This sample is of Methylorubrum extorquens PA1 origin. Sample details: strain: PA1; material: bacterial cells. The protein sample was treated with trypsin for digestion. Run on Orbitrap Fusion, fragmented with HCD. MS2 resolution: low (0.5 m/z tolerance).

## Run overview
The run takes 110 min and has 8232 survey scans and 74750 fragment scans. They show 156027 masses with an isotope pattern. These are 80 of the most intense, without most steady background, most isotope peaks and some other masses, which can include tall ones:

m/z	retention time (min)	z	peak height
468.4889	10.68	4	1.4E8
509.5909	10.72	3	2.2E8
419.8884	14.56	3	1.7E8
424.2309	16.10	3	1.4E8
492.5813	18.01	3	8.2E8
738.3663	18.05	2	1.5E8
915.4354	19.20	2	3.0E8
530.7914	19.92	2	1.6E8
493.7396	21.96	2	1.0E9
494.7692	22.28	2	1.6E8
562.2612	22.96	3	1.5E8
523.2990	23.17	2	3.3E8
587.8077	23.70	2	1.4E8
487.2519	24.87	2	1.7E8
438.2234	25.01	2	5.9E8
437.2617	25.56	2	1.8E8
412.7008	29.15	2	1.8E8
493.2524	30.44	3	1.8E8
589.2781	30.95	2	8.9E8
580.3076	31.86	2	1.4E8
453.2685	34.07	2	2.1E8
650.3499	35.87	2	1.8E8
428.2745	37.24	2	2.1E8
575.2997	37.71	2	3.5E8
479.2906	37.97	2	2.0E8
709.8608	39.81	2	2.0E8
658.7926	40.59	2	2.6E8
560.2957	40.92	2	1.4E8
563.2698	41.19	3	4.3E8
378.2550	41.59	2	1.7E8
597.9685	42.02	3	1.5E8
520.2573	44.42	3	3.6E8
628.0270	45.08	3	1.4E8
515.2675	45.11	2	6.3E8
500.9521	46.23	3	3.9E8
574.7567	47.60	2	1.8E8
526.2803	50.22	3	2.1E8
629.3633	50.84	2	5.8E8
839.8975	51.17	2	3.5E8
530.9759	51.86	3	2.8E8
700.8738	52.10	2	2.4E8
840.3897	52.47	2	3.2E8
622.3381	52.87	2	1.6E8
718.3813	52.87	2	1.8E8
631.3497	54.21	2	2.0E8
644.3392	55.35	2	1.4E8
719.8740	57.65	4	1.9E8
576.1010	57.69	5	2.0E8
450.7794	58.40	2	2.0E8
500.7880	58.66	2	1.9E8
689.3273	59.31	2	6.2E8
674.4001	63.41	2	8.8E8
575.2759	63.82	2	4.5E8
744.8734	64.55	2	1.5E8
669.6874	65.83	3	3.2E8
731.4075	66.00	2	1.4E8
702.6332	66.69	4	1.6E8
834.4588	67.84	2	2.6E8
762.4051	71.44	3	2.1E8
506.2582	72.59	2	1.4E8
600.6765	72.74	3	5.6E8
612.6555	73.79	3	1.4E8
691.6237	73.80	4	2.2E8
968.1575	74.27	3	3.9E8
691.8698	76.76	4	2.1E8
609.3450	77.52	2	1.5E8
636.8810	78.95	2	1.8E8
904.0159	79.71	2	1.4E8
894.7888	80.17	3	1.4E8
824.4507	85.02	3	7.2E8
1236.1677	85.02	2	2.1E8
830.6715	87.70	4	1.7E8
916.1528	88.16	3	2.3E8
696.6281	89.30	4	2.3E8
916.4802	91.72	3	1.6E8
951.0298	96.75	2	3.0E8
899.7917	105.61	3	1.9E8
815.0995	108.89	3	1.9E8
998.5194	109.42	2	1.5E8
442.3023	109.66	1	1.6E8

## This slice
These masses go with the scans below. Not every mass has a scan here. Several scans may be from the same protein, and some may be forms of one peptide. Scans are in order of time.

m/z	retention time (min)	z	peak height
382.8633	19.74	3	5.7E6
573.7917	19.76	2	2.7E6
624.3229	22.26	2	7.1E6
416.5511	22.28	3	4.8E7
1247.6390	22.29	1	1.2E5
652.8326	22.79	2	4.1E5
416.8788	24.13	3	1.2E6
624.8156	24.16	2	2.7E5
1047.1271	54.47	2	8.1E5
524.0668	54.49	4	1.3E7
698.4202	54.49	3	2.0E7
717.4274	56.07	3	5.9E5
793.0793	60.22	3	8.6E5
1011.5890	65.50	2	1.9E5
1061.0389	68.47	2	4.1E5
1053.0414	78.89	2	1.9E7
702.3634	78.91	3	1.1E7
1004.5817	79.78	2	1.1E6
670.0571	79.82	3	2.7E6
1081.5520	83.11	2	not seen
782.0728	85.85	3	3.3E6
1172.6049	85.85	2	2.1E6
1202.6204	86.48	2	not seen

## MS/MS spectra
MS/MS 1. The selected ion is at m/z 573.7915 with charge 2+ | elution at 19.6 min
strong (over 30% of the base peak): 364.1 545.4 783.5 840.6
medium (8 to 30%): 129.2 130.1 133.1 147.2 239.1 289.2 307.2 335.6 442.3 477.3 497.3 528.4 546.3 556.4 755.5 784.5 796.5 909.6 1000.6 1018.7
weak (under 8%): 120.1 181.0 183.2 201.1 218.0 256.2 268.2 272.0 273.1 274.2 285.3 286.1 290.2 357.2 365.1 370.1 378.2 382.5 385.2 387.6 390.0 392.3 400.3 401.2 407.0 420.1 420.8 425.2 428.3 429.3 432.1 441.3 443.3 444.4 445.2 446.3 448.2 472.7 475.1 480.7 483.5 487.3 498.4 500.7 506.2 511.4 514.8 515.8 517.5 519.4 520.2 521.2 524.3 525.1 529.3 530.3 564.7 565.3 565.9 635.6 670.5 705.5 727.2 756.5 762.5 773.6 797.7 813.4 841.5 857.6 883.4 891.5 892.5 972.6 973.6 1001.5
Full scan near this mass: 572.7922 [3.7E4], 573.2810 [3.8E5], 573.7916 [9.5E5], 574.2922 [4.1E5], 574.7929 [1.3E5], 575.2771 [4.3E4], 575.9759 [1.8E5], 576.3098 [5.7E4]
ID: VREGMPIGC[Carbamidomethyl]K (confident, 99%)
Labelled peaks:
- y1, 147.2
- y2, 307.2
- y3, 364.1
- y4, 477.3
- y7, 762.5
- y8, 891.5
- b2, 256.2
- b4, 442.3
- b6, 670.5
- b7, 783.5
- b8, 840.6
- b9, 1000.6
- y1-H2O, 129.2
- y2-H2O, 289.2
- b2-NH3, 239.1
- b4-NH3, 425.2
- a3, 357.2
- a5, 545.4
- a7, 755.5
- b5-NH3 or y5-H2O, 556.4
- y3 isotope, 365.1
- b7 isotope, 784.5
- b8 isotope, 841.5
- y8 isotope, 892.5
- b9 isotope, 1001.5

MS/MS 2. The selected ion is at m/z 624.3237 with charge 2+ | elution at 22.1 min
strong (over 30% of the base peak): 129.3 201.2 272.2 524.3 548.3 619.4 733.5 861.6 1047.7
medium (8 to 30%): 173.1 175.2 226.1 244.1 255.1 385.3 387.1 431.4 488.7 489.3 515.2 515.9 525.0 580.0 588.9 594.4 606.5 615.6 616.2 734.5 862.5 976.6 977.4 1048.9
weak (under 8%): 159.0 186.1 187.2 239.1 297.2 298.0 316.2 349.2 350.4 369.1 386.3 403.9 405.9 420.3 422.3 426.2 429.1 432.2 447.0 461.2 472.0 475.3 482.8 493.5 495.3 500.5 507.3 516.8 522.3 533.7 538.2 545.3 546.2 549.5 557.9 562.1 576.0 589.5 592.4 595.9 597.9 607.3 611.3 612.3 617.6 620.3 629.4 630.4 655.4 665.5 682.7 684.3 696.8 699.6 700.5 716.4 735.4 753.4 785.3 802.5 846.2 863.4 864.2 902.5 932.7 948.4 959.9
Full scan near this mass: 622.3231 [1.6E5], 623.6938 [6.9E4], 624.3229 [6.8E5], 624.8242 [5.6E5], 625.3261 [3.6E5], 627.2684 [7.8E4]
ID: AEADKNAYIPR (confident, 99%)
Labelled peaks:
- y1, 175.2
- y2, 272.2
- y3, 385.3
- y4, 548.3
- y5, 619.4
- y6, 733.5
- y7, 861.6
- y7++, 431.4
- y9, 1047.7
- y9++, 524.3
- y10++, 588.9
- b2, 201.2
- b4, 387.1
- b5, 515.2
- b6, 629.4
- b7, 700.5
- y6-NH3, 716.4
- y10-H2O++, 580.0
- b4-H2O, 369.1
- b6-H2O, 611.3
- a2, 173.1
- a3, 244.1
- y8++ or b9++, 488.7
- y8 or b9, 976.6
- parent-H2O++, 615.6
- y3 isotope, 386.3
- y4 isotope, 549.5
- y5 isotope, 620.3
- b6 isotope, 630.4
- y6 isotope, 734.5
- y7 isotope, 862.5
- y9 isotope, 1048.9

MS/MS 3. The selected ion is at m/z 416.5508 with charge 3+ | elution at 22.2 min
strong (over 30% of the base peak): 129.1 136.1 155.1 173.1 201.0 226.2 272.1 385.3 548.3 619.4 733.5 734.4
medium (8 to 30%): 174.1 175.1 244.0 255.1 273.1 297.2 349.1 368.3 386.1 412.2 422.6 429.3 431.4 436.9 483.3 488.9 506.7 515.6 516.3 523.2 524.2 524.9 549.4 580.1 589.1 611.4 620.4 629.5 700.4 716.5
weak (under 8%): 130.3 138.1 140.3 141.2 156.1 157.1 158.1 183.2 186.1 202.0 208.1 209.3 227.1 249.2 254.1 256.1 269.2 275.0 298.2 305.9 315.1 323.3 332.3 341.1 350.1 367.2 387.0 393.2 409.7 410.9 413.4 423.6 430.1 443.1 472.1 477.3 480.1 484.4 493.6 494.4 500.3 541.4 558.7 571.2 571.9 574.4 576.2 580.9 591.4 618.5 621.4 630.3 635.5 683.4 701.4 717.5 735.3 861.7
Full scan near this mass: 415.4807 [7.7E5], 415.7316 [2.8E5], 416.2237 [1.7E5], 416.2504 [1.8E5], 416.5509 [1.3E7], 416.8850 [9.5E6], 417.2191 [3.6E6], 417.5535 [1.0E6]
Same neutral mass as scan 2, at another charge and at about the same time. Shared peaks include scan 2's y1, y3, y4, y5, y6, y7++, y9++ and y10++.
ID: AEADKNAYIPR (confident, 99%)
Labelled peaks:
- y1, 175.1
- y3, 385.3
- y4, 548.3
- y5, 619.4
- y6, 733.5
- y7++, 431.4
- y9++, 524.2
- y10++, 589.1
- b2, 201.0
- b6, 629.5
- b7, 700.4
- y3-NH3, 368.3
- y10-H2O++, 580.1
- b6-H2O, 611.4
- a2, 173.1
- a3, 244.0
- y2-NH3 or b3-NH3, 255.1
- y2 or b3, 272.1
- b9++ or y8++, 488.9
- imm Y, 136.1
- y3 isotope, 386.1
- y4 isotope, 549.4
- y5 isotope, 620.4
- b7 isotope, 701.4
- y6 isotope, 734.4

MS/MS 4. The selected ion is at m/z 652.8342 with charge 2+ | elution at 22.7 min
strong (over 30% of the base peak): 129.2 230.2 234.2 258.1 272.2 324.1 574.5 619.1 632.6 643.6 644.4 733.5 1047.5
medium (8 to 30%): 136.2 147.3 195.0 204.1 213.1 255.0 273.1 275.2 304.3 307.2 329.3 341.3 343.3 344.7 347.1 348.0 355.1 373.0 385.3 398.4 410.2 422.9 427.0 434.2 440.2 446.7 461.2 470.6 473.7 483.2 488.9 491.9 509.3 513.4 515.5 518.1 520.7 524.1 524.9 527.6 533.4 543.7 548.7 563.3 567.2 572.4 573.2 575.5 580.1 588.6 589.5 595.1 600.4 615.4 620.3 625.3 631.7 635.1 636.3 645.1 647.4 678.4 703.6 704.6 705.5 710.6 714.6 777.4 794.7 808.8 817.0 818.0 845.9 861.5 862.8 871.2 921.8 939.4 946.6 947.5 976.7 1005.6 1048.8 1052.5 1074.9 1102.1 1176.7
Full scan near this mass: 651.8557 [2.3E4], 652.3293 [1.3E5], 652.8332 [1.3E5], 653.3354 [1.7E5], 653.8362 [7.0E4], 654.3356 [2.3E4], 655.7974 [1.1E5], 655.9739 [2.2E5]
Relative to scan 2, this peptide measures about 57.02 Da heavier. Shared peaks include scan 2's y2, y3, y5, y6, y7 and y9. Shifted by that mass: that scan's b2 to 258.1, b5 to 572.4.
ID: [Carbamidomethyl]-AEADKNAYIPR (probable, 85%)
Labelled peaks:
- y2, 272.2
- y3, 385.3
- y5, 619.1
- y6, 733.5
- y7, 861.5
- y8, 976.7
- y8++, 488.9
- y9, 1047.5
- y10, 1176.7
- b1, 129.2
- b2, 258.1
- b3, 329.3
- b5, 572.4
- a2, 230.2
- parent-H2O++, 643.6
- imm Y, 136.2
- y5 isotope, 620.3

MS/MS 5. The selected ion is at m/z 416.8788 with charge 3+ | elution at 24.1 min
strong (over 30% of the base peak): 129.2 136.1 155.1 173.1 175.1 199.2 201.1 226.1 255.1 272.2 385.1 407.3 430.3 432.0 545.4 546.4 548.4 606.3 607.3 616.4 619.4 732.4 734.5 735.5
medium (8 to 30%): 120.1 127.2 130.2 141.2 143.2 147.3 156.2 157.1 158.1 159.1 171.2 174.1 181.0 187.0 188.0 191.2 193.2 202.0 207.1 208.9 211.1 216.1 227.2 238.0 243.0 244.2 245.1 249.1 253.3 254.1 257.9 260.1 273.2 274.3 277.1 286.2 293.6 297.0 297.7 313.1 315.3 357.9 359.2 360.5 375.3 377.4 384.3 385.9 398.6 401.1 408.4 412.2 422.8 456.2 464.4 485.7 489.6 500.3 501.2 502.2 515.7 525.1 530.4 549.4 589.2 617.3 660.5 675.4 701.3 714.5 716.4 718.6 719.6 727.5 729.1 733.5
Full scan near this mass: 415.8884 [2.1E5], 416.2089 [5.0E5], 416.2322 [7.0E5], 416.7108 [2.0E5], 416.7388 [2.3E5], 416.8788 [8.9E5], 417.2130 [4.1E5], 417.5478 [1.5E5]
Relative to scan 2, the neutral mass is about 0.98 Da heavier. The peaks in common include that scan's b2, y1, y4 and y5.
ID: AEADKN[Deamidated]AYIPR (confident, 98%)
Labelled peaks:
- y1, 175.1
- y4, 548.4
- y5, 619.4
- y6, 734.5
- y7++, 432.0
- b2, 201.1
- b7, 701.3
- y1-H2O, 157.1
- y4-H2O, 530.4
- a2, 173.1
- b3-H2O or y2-H2O, 254.1
- y2 or b3, 272.2
- y8++ or b9++, 489.6
- imm Y, 136.1

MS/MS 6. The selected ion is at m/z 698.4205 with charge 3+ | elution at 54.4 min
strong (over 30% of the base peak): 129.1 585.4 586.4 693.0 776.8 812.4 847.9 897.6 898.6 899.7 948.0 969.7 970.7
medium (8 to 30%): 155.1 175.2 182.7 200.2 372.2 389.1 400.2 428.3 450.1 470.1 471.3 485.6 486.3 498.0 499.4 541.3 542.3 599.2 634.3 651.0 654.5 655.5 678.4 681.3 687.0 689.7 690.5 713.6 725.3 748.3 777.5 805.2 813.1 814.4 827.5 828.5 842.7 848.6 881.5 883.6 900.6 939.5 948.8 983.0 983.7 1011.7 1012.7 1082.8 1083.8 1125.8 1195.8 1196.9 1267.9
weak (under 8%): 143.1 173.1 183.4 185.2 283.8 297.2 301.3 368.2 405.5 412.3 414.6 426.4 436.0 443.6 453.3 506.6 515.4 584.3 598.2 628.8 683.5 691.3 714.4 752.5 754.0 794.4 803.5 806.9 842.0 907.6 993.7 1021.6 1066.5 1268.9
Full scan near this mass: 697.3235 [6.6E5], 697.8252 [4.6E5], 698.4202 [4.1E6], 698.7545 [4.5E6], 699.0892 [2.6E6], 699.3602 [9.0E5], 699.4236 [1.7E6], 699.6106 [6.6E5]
ID: KATVAAGDLALIAGQKPVITR (confident, 99%)
Labelled peaks:
- y1, 175.2
- y3, 389.1
- y5, 585.4
- y6, 713.6
- y9, 969.7
- y9++, 485.6
- y10, 1082.8
- y12++, 634.3
- y13++, 690.5
- y14++, 748.3
- y15++, 776.8
- y16++, 812.4
- y17++, 847.9
- y19++, 948.0
- y20++, 983.0
- b2, 200.2
- b3, 301.3
- b4, 400.2
- b5, 471.3
- b9, 827.5
- b11, 1011.7
- b11++, 506.6
- b5-H2O, 453.3
- b11-H2O, 993.7
- y3-NH3 or a4, 372.2
- b10++ or y8++, 450.1
- b6 or y10++, 542.3
- y8-NH3 or b10-NH3, 881.5
- y8 or b10, 898.6
- y11 or b13, 1195.8
- b11 isotope, 1012.7
- y10 isotope, 1083.8

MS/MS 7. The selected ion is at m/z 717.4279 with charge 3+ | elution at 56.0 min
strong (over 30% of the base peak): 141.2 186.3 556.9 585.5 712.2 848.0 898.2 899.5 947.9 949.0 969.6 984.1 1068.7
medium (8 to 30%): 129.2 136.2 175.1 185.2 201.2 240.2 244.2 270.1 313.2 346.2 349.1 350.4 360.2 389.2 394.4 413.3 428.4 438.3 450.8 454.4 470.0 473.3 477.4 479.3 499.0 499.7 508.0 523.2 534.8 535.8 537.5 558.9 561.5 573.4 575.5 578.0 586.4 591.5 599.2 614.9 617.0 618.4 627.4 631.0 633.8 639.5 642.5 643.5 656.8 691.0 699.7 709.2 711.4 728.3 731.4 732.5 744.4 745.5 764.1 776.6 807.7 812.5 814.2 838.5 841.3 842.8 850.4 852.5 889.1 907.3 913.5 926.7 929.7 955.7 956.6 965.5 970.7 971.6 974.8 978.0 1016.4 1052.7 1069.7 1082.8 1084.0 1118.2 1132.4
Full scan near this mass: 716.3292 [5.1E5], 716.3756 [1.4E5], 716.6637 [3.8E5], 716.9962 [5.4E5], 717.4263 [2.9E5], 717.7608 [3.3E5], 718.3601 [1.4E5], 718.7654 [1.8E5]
ID: [Carbamidomethyl]-KATVAAGDLALIAGQKPVITR (possible, 50%)
Labelled peaks:
- y5, 585.5
- y9, 969.6
- y10, 1082.8
- y15++, 776.6
- y19++, 947.9
- b1, 186.3
- b2++, 129.2
- b10, 955.7
- b11, 1068.7
- b12++, 591.5
- b2-NH3, 240.2
- b7-NH3, 639.5
- y5 isotope, 586.4
- b10 isotope, 956.6
- y9 isotope, 970.7
- b11 isotope, 1069.7

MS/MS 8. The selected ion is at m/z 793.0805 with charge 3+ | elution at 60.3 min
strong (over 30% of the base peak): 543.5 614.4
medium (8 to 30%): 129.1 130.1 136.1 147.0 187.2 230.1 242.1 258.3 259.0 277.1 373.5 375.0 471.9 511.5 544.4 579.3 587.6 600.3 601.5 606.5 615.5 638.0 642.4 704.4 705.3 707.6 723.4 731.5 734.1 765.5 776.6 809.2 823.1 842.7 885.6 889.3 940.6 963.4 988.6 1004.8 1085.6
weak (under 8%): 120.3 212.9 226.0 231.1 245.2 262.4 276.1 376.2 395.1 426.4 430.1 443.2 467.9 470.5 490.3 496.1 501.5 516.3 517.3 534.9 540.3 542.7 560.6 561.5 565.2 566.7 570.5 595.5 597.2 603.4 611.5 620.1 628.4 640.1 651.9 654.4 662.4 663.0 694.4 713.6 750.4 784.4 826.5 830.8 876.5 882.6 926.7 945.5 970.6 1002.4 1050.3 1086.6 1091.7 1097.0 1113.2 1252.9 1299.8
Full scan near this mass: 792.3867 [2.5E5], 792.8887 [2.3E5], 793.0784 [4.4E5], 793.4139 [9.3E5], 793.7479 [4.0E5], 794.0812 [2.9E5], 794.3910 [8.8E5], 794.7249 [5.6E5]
ID: QKLIEQFGYANPM[Oxidation]QVPQIEK (confident, 99%)
Labelled peaks:
- y1, 147.0
- y2, 276.1
- y4, 517.3
- y5, 614.4
- y6, 713.6
- y8, 988.6
- y9, 1085.6
- y9++, 543.5
- y10++, 600.3
- y17++, 1004.8
- b4++, 242.1
- b15++, 882.6
- y8-H2O, 970.6
- b6-NH3, 723.4
- b11-H2O++, 638.0
- y1-H2O or b2++, 129.1
- imm Y, 136.1
- y9 isotope, 1086.6

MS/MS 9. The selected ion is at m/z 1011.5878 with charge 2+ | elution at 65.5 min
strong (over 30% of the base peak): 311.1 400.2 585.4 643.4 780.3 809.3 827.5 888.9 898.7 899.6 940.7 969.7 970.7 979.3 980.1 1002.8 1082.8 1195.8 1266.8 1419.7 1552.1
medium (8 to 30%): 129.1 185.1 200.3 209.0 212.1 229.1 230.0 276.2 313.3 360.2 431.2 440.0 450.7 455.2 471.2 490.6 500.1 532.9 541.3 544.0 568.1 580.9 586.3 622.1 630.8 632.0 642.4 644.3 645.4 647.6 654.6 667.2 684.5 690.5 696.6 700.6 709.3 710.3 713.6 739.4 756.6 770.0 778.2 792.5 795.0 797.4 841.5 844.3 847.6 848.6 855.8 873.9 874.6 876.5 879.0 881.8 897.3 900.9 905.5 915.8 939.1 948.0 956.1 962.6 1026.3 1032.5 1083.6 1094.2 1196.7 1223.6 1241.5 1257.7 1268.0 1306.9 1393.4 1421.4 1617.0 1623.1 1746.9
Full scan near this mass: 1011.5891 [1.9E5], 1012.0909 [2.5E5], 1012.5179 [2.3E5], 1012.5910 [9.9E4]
Relative to scan 6, the neutral mass is about 71.08 Da lighter. The peaks in common include that scan's y5, y6, y9, y10, y13++ and y17++. Shifted by that mass: scan 6's b2 to 129.1 (b1 here), b5 to 400.2 (b4 here), b9 to 756.6 (b8 here), b11 to 940.7 (b10 here).
ID: [Carbamidomethyl]-ATVAAGDLALIAGQKPVITR (likely, 80%)
Labelled peaks:
- y2, 276.2
- y5, 585.4
- y6, 713.6
- y7, 841.5
- y8, 898.7
- y9, 969.7
- y10, 1082.8
- y11, 1195.8
- y12, 1266.8
- y13++, 690.5
- y15, 1552.1
- y16, 1623.1
- y17++, 847.6
- y18++, 897.3
- b1, 129.1
- b4, 400.2
- b5, 471.2
- b7, 643.4
- b8, 756.6
- b9, 827.5
- b10, 940.7
- b18, 1746.9
- y6-NH3, 696.6
- b2-H2O, 212.1
- b17-NH3, 1617.0
- parent-H2O++, 1002.8
- y5 isotope, 586.3
- b7 isotope, 644.3
- y9 isotope, 970.7
- y10 isotope, 1083.6
- y11 isotope, 1196.7
- y12 isotope, 1268.0

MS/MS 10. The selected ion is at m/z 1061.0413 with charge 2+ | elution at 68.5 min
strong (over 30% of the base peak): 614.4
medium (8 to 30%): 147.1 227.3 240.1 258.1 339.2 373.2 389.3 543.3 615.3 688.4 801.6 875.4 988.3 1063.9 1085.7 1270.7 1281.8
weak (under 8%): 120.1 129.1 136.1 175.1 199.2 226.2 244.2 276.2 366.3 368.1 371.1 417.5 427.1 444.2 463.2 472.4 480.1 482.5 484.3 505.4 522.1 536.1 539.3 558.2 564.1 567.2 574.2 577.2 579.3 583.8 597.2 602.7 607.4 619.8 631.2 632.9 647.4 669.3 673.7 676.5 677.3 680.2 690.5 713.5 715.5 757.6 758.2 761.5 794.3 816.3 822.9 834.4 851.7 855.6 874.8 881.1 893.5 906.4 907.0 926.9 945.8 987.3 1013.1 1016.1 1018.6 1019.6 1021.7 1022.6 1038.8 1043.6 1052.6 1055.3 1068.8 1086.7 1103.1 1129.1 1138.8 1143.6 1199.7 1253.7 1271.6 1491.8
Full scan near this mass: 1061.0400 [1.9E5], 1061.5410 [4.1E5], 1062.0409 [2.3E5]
Compared with scan 8, the neutral mass is about 256.15 Da lighter. Recurring here: that scan's y1, y2, y5, y6, y9 and y9++.
ID: LIEQFGYANPM[Oxidation]QVPQIEK (confident, 99%)
Labelled peaks:
- y1, 147.1
- y2, 276.2
- y3, 389.3
- y5, 614.4
- y6, 713.5
- y9, 1085.7
- y9++, 543.3
- y10, 1199.7
- y11, 1270.7
- b2, 227.3
- b4, 484.3
- b6, 688.4
- y1-H2O, 129.1
- y2-H2O, 258.1
- y11-NH3, 1253.7
- b3-NH3, 339.2
- b7-NH3, 834.4
- b9-H2O, 1018.6
- b9-NH3, 1019.6
- a2, 199.2
- imm F, 120.1
- imm Y, 136.1
- y5 isotope, 615.3
- y9 isotope, 1086.7
- y11 isotope, 1271.6

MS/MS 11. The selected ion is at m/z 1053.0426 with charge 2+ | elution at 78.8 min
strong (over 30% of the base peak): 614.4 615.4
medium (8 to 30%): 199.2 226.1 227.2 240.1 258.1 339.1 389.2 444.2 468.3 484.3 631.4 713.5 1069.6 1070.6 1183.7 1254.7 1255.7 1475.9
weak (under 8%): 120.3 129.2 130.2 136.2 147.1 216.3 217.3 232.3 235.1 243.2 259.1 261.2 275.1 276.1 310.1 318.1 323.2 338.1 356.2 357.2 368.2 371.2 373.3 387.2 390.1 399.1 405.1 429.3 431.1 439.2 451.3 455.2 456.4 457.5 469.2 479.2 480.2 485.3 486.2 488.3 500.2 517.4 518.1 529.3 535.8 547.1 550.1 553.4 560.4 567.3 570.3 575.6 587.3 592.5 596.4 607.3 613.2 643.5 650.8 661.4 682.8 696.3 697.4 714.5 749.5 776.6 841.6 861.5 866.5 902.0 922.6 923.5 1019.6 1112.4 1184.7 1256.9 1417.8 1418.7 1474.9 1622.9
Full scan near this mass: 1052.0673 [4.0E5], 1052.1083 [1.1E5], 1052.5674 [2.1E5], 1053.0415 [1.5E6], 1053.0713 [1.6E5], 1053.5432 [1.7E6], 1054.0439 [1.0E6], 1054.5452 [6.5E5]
Relative to scan 10, this peptide measures about 16.00 Da lighter. Recurring here: that scan's b2, b4, y1, y2, y3, y5 and y6. Moved by the same mass: scan 10's y9 to 1069.6, y10 to 1183.7, y11 to 1254.7.
ID: LIEQFGYANPMQVPQIEK (confident, 99%)
Labelled peaks:
- y1, 147.1
- y2, 276.1
- y3, 389.2
- y4, 517.4
- y5, 614.4
- y6, 713.5
- y7, 841.6
- y9, 1069.6
- y10, 1183.7
- y11, 1254.7
- y12, 1417.8
- b2, 227.2
- b3, 356.2
- b4, 484.3
- b5, 631.4
- b8, 922.6
- y1-H2O, 129.2
- y3-H2O, 371.2
- y4-NH3, 500.2
- y5-H2O, 596.4
- a2, 199.2
- a4, 456.4
- imm Y, 136.2
- y5 isotope, 615.4
- y6 isotope, 714.5
- y10 isotope, 1184.7
- y11 isotope, 1255.7
- y12 isotope, 1418.7

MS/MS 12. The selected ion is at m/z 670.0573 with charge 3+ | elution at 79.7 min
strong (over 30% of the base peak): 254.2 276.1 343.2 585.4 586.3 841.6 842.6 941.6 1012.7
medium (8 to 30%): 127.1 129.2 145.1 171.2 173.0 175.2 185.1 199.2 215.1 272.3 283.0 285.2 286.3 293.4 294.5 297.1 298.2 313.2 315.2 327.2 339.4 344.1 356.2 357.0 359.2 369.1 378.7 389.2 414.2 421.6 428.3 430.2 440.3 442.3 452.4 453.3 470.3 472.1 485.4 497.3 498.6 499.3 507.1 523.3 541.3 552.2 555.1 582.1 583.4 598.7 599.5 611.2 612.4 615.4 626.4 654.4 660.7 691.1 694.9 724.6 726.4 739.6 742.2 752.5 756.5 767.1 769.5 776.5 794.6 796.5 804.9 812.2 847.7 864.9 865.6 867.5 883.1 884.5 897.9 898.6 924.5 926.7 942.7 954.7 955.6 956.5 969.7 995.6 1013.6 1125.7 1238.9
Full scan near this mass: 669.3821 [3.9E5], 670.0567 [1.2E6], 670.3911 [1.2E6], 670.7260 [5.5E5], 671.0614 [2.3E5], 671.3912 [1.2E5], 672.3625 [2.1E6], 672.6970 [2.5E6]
Compared with scan 6, this peptide measures about 85.09 Da lighter. Recurring here: that scan's y1, y3 and y5. Moved by the same mass, divided by the ion's charge: that scan's y9 to 884.5 (y7 here), y16++ to 769.5 (y14++ here).
ID: ATVAAGDLALIAGQK[Carbamyl]PVITR (probable, 90%)
Labelled peaks:
- y1, 175.2
- y2, 276.1
- y3, 389.2
- y5, 585.4
- y6, 756.5
- y7, 884.5
- y8, 941.6
- y9, 1012.7
- y10, 1125.7
- y14++, 769.5
- b3, 272.3
- b4, 343.2
- b5, 414.2
- b10++, 442.3
- y9-NH3, 995.6
- b3-H2O, 254.2
- a2, 145.1
- a4, 315.2
- y8 isotope, 942.7
- y9 isotope, 1013.6

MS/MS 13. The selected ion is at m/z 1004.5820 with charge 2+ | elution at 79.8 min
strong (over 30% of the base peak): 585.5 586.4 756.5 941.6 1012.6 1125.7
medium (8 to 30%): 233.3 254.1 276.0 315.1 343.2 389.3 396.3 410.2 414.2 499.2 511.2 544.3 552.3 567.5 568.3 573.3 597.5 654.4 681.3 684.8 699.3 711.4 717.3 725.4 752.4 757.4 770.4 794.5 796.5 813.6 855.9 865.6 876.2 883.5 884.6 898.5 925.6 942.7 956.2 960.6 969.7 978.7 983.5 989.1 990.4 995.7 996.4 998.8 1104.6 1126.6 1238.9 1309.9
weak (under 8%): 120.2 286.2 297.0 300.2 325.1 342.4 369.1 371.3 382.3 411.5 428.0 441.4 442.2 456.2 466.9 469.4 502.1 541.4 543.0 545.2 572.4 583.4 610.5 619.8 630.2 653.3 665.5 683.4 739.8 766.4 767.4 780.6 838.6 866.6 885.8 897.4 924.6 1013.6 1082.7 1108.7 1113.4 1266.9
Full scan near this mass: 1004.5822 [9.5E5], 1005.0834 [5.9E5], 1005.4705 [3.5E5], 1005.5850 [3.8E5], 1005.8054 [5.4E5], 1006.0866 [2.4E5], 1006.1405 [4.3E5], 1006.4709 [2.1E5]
Same neutral mass as scan 12, at another charge and at about the same time. Recurring here: that scan's b5, y3, y5, y6, y7, y8, y9 and y10.
ID: ATVAAGDLALIAGQK[Carbamyl]PVITR (probable, 90%)
Labelled peaks:
- y3, 389.3
- y5, 585.5
- y6, 756.5
- y7, 884.6
- y8, 941.6
- y9, 1012.6
- y10, 1125.7
- y11, 1238.9
- y12, 1309.9
- b4, 343.2
- b5, 414.2
- b8, 699.3
- b9, 770.4
- b10, 883.5
- y3-H2O, 371.3
- y8-NH3, 924.6
- y10-NH3, 1108.7
- b5-H2O, 396.3
- b7-H2O, 568.3
- b8-H2O, 681.3
- b9-H2O, 752.4
- b10-H2O, 865.6
- parent-H2O++, 995.7
- y5 isotope, 586.4
- y6 isotope, 757.4
- y8 isotope, 942.7
- y9 isotope, 1013.6
- y10 isotope, 1126.6

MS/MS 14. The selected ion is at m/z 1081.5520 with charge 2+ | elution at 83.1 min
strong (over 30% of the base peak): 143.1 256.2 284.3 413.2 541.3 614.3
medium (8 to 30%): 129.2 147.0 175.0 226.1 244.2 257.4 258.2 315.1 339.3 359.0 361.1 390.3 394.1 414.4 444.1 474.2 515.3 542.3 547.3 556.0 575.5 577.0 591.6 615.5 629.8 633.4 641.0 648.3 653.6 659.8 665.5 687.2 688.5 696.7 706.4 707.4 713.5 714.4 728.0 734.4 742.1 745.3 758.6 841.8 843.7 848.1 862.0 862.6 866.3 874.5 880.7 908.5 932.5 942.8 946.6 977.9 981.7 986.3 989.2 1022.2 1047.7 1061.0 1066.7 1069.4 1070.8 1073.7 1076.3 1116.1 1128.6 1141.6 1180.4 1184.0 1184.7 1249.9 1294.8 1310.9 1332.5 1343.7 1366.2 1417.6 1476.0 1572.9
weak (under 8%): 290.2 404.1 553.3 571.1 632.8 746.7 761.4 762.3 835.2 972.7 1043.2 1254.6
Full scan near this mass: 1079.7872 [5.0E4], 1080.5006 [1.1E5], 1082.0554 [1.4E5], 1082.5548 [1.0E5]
Relative to scan 11, the neutral mass is about 57.02 Da heavier. Recurring here: that scan's y1, y5, y6, y7, y9, y11 and y12. Shifted by that mass: that scan's b2 to 284.3, b3 to 413.2, b4 to 541.3, b5 to 688.5.
ID: [Carbamidomethyl]-LIEQFGYANPMQVPQIEK (likely, 75%)
Labelled peaks:
- y1, 147.0
- y5, 614.3
- y6, 713.5
- y7, 841.8
- y8, 972.7
- y9, 1069.4
- y11, 1254.6
- y12, 1417.6
- b2, 284.3
- b3, 413.2
- b4, 541.3
- b5, 688.5
- b6, 745.3
- b7, 908.5
- y1-H2O, 129.2
- y2-H2O, 258.2
- a1, 143.1
- a2, 256.2
- b4 isotope, 542.3
- y6 isotope, 714.4

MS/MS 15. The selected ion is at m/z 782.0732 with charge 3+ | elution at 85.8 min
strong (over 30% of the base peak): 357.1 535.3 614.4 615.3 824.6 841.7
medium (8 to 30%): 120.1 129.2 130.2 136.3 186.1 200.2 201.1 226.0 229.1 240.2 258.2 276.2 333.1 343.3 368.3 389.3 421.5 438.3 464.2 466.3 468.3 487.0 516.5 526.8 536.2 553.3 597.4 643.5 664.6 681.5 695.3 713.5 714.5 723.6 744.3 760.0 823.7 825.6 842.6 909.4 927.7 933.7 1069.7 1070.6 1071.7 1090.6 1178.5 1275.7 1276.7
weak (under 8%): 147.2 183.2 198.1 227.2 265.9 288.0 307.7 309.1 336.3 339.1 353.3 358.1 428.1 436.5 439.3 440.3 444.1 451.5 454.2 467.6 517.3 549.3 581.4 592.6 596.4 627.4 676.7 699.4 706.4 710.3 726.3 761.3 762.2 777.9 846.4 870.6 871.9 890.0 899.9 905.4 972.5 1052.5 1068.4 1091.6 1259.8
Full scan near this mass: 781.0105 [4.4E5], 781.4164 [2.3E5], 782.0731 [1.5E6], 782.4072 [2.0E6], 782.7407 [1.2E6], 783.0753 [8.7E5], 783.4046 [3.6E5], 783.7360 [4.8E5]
Against scan 8, the neutral mass is about 33.02 Da lighter. The peaks in common include scan 8's y1, y2, y5 and y6.
ID: [Gln->pyro-Glu]-QKLIEQFGYANPMQVPQIEK (confident, 99%)
Labelled peaks:
- y1, 147.2
- y2, 276.2
- y3, 389.3
- y5, 614.4
- y6, 713.5
- y6++, 357.1
- y7, 841.7
- y7++, 421.5
- y8, 972.5
- y8++, 487.0
- y9, 1069.7
- y9++, 535.3
- y10++, 592.6
- b2, 240.2
- b3, 353.3
- b4, 466.3
- b6, 723.6
- b7, 870.6
- b8, 927.7
- b8++, 464.2
- b9, 1090.6
- b10++, 581.4
- b11, 1275.7
- y1-H2O, 129.2
- y2-H2O, 258.2
- y5-H2O, 596.4
- y5-NH3, 597.4
- y7-NH3, 824.6
- b3-NH3, 336.3
- b6-NH3, 706.4
- imm F, 120.1
- imm Y, 136.3
- y5 isotope, 615.3
- y6 isotope, 714.5
- y7-NH3 isotope, 825.6
- y9 isotope, 1070.6
- b9 isotope, 1091.6
- b11 isotope, 1276.7

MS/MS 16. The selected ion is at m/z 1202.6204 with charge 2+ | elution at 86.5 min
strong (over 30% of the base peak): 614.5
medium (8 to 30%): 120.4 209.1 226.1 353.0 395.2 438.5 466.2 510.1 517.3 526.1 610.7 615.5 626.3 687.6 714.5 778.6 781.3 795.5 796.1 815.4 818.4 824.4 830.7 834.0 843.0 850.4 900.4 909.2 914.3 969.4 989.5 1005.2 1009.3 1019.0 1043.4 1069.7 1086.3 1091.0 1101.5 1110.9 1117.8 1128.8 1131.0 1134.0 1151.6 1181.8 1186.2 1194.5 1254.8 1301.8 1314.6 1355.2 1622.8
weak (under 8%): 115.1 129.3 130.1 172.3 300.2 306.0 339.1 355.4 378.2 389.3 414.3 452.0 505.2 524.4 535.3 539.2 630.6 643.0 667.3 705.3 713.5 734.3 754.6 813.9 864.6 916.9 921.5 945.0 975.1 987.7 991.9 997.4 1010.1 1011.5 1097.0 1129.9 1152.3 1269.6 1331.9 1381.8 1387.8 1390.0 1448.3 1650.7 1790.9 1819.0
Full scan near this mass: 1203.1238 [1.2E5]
Against scan 8, this peptide measures about 27.01 Da heavier. Shared peaks include scan 8's y4, y5 and y6.
ID: [Carbamyl]-QKLIEQFGYANPMQVPQIEK (probable, 90%)
Labelled peaks:
- y3, 389.3
- y4, 517.3
- y5, 614.5
- y6, 713.5
- y9, 1069.7
- y11, 1254.8
- b1, 172.3
- b2, 300.2
- b8, 987.7
- b15, 1790.9
- y1-H2O, 129.3
- y1-NH3, 130.1
- b3-H2O, 395.2
- imm F, 120.4
- y5 isotope, 615.5

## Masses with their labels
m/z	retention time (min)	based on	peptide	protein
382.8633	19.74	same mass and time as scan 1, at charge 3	VREGMPIGC[Carbamidomethyl]K	rplE
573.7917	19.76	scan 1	VREGMPIGC[Carbamidomethyl]K	rplE
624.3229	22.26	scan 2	AEADKNAYIPR	rplE
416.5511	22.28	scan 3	AEADKNAYIPR	rplE
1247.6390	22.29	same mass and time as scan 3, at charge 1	AEADKNAYIPR	rplE
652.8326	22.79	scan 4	[Carbamidomethyl]-AEADKNAYIPR	rplE
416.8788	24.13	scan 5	AEADKN[Deamidated]AYIPR	rplE
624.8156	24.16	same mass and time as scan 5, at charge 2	AEADKN[Deamidated]AYIPR	rplE
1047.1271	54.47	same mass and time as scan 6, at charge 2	KATVAAGDLALIAGQKPVITR	rplE
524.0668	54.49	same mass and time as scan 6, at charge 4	KATVAAGDLALIAGQKPVITR	rplE
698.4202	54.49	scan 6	KATVAAGDLALIAGQKPVITR	rplE
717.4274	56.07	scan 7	[Carbamidomethyl]-KATVAAGDLALIAGQKPVITR (only a guess)	rplE, if the peptide is right
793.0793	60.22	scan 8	QKLIEQFGYANPM[Oxidation]QVPQIEK	rplE
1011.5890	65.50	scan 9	[Carbamidomethyl]-ATVAAGDLALIAGQKPVITR (uncertain)	rplE, if the peptide is right
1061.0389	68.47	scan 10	LIEQFGYANPM[Oxidation]QVPQIEK	rplE
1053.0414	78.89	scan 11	LIEQFGYANPMQVPQIEK	rplE
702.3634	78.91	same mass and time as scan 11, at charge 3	LIEQFGYANPMQVPQIEK	rplE
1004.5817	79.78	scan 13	ATVAAGDLALIAGQK[Carbamyl]PVITR	rplE
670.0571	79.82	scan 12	ATVAAGDLALIAGQK[Carbamyl]PVITR	rplE
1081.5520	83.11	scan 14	[Carbamidomethyl]-LIEQFGYANPMQVPQIEK (uncertain)	rplE, if the peptide is right
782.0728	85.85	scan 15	[Gln->pyro-Glu]-QKLIEQFGYANPMQVPQIEK	rplE
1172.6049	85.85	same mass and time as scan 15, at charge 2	[Gln->pyro-Glu]-QKLIEQFGYANPMQVPQIEK	rplE
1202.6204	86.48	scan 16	[Carbamyl]-QKLIEQFGYANPMQVPQIEK	rplE

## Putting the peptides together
- Scans 1, 2, 3, 4, 5, 6, 8, 10, 11, 12, 13, 15 and 16: 6 peptides of Large ribosomal subunit protein uL5 (rplE, A0A1S1P4W9, Methylorubrum extorquens). These scans cover residues 2-12, 23-42, 58-78 and 88-97 of its 188 residues. Scans 7, 9 and 14 may belong here too.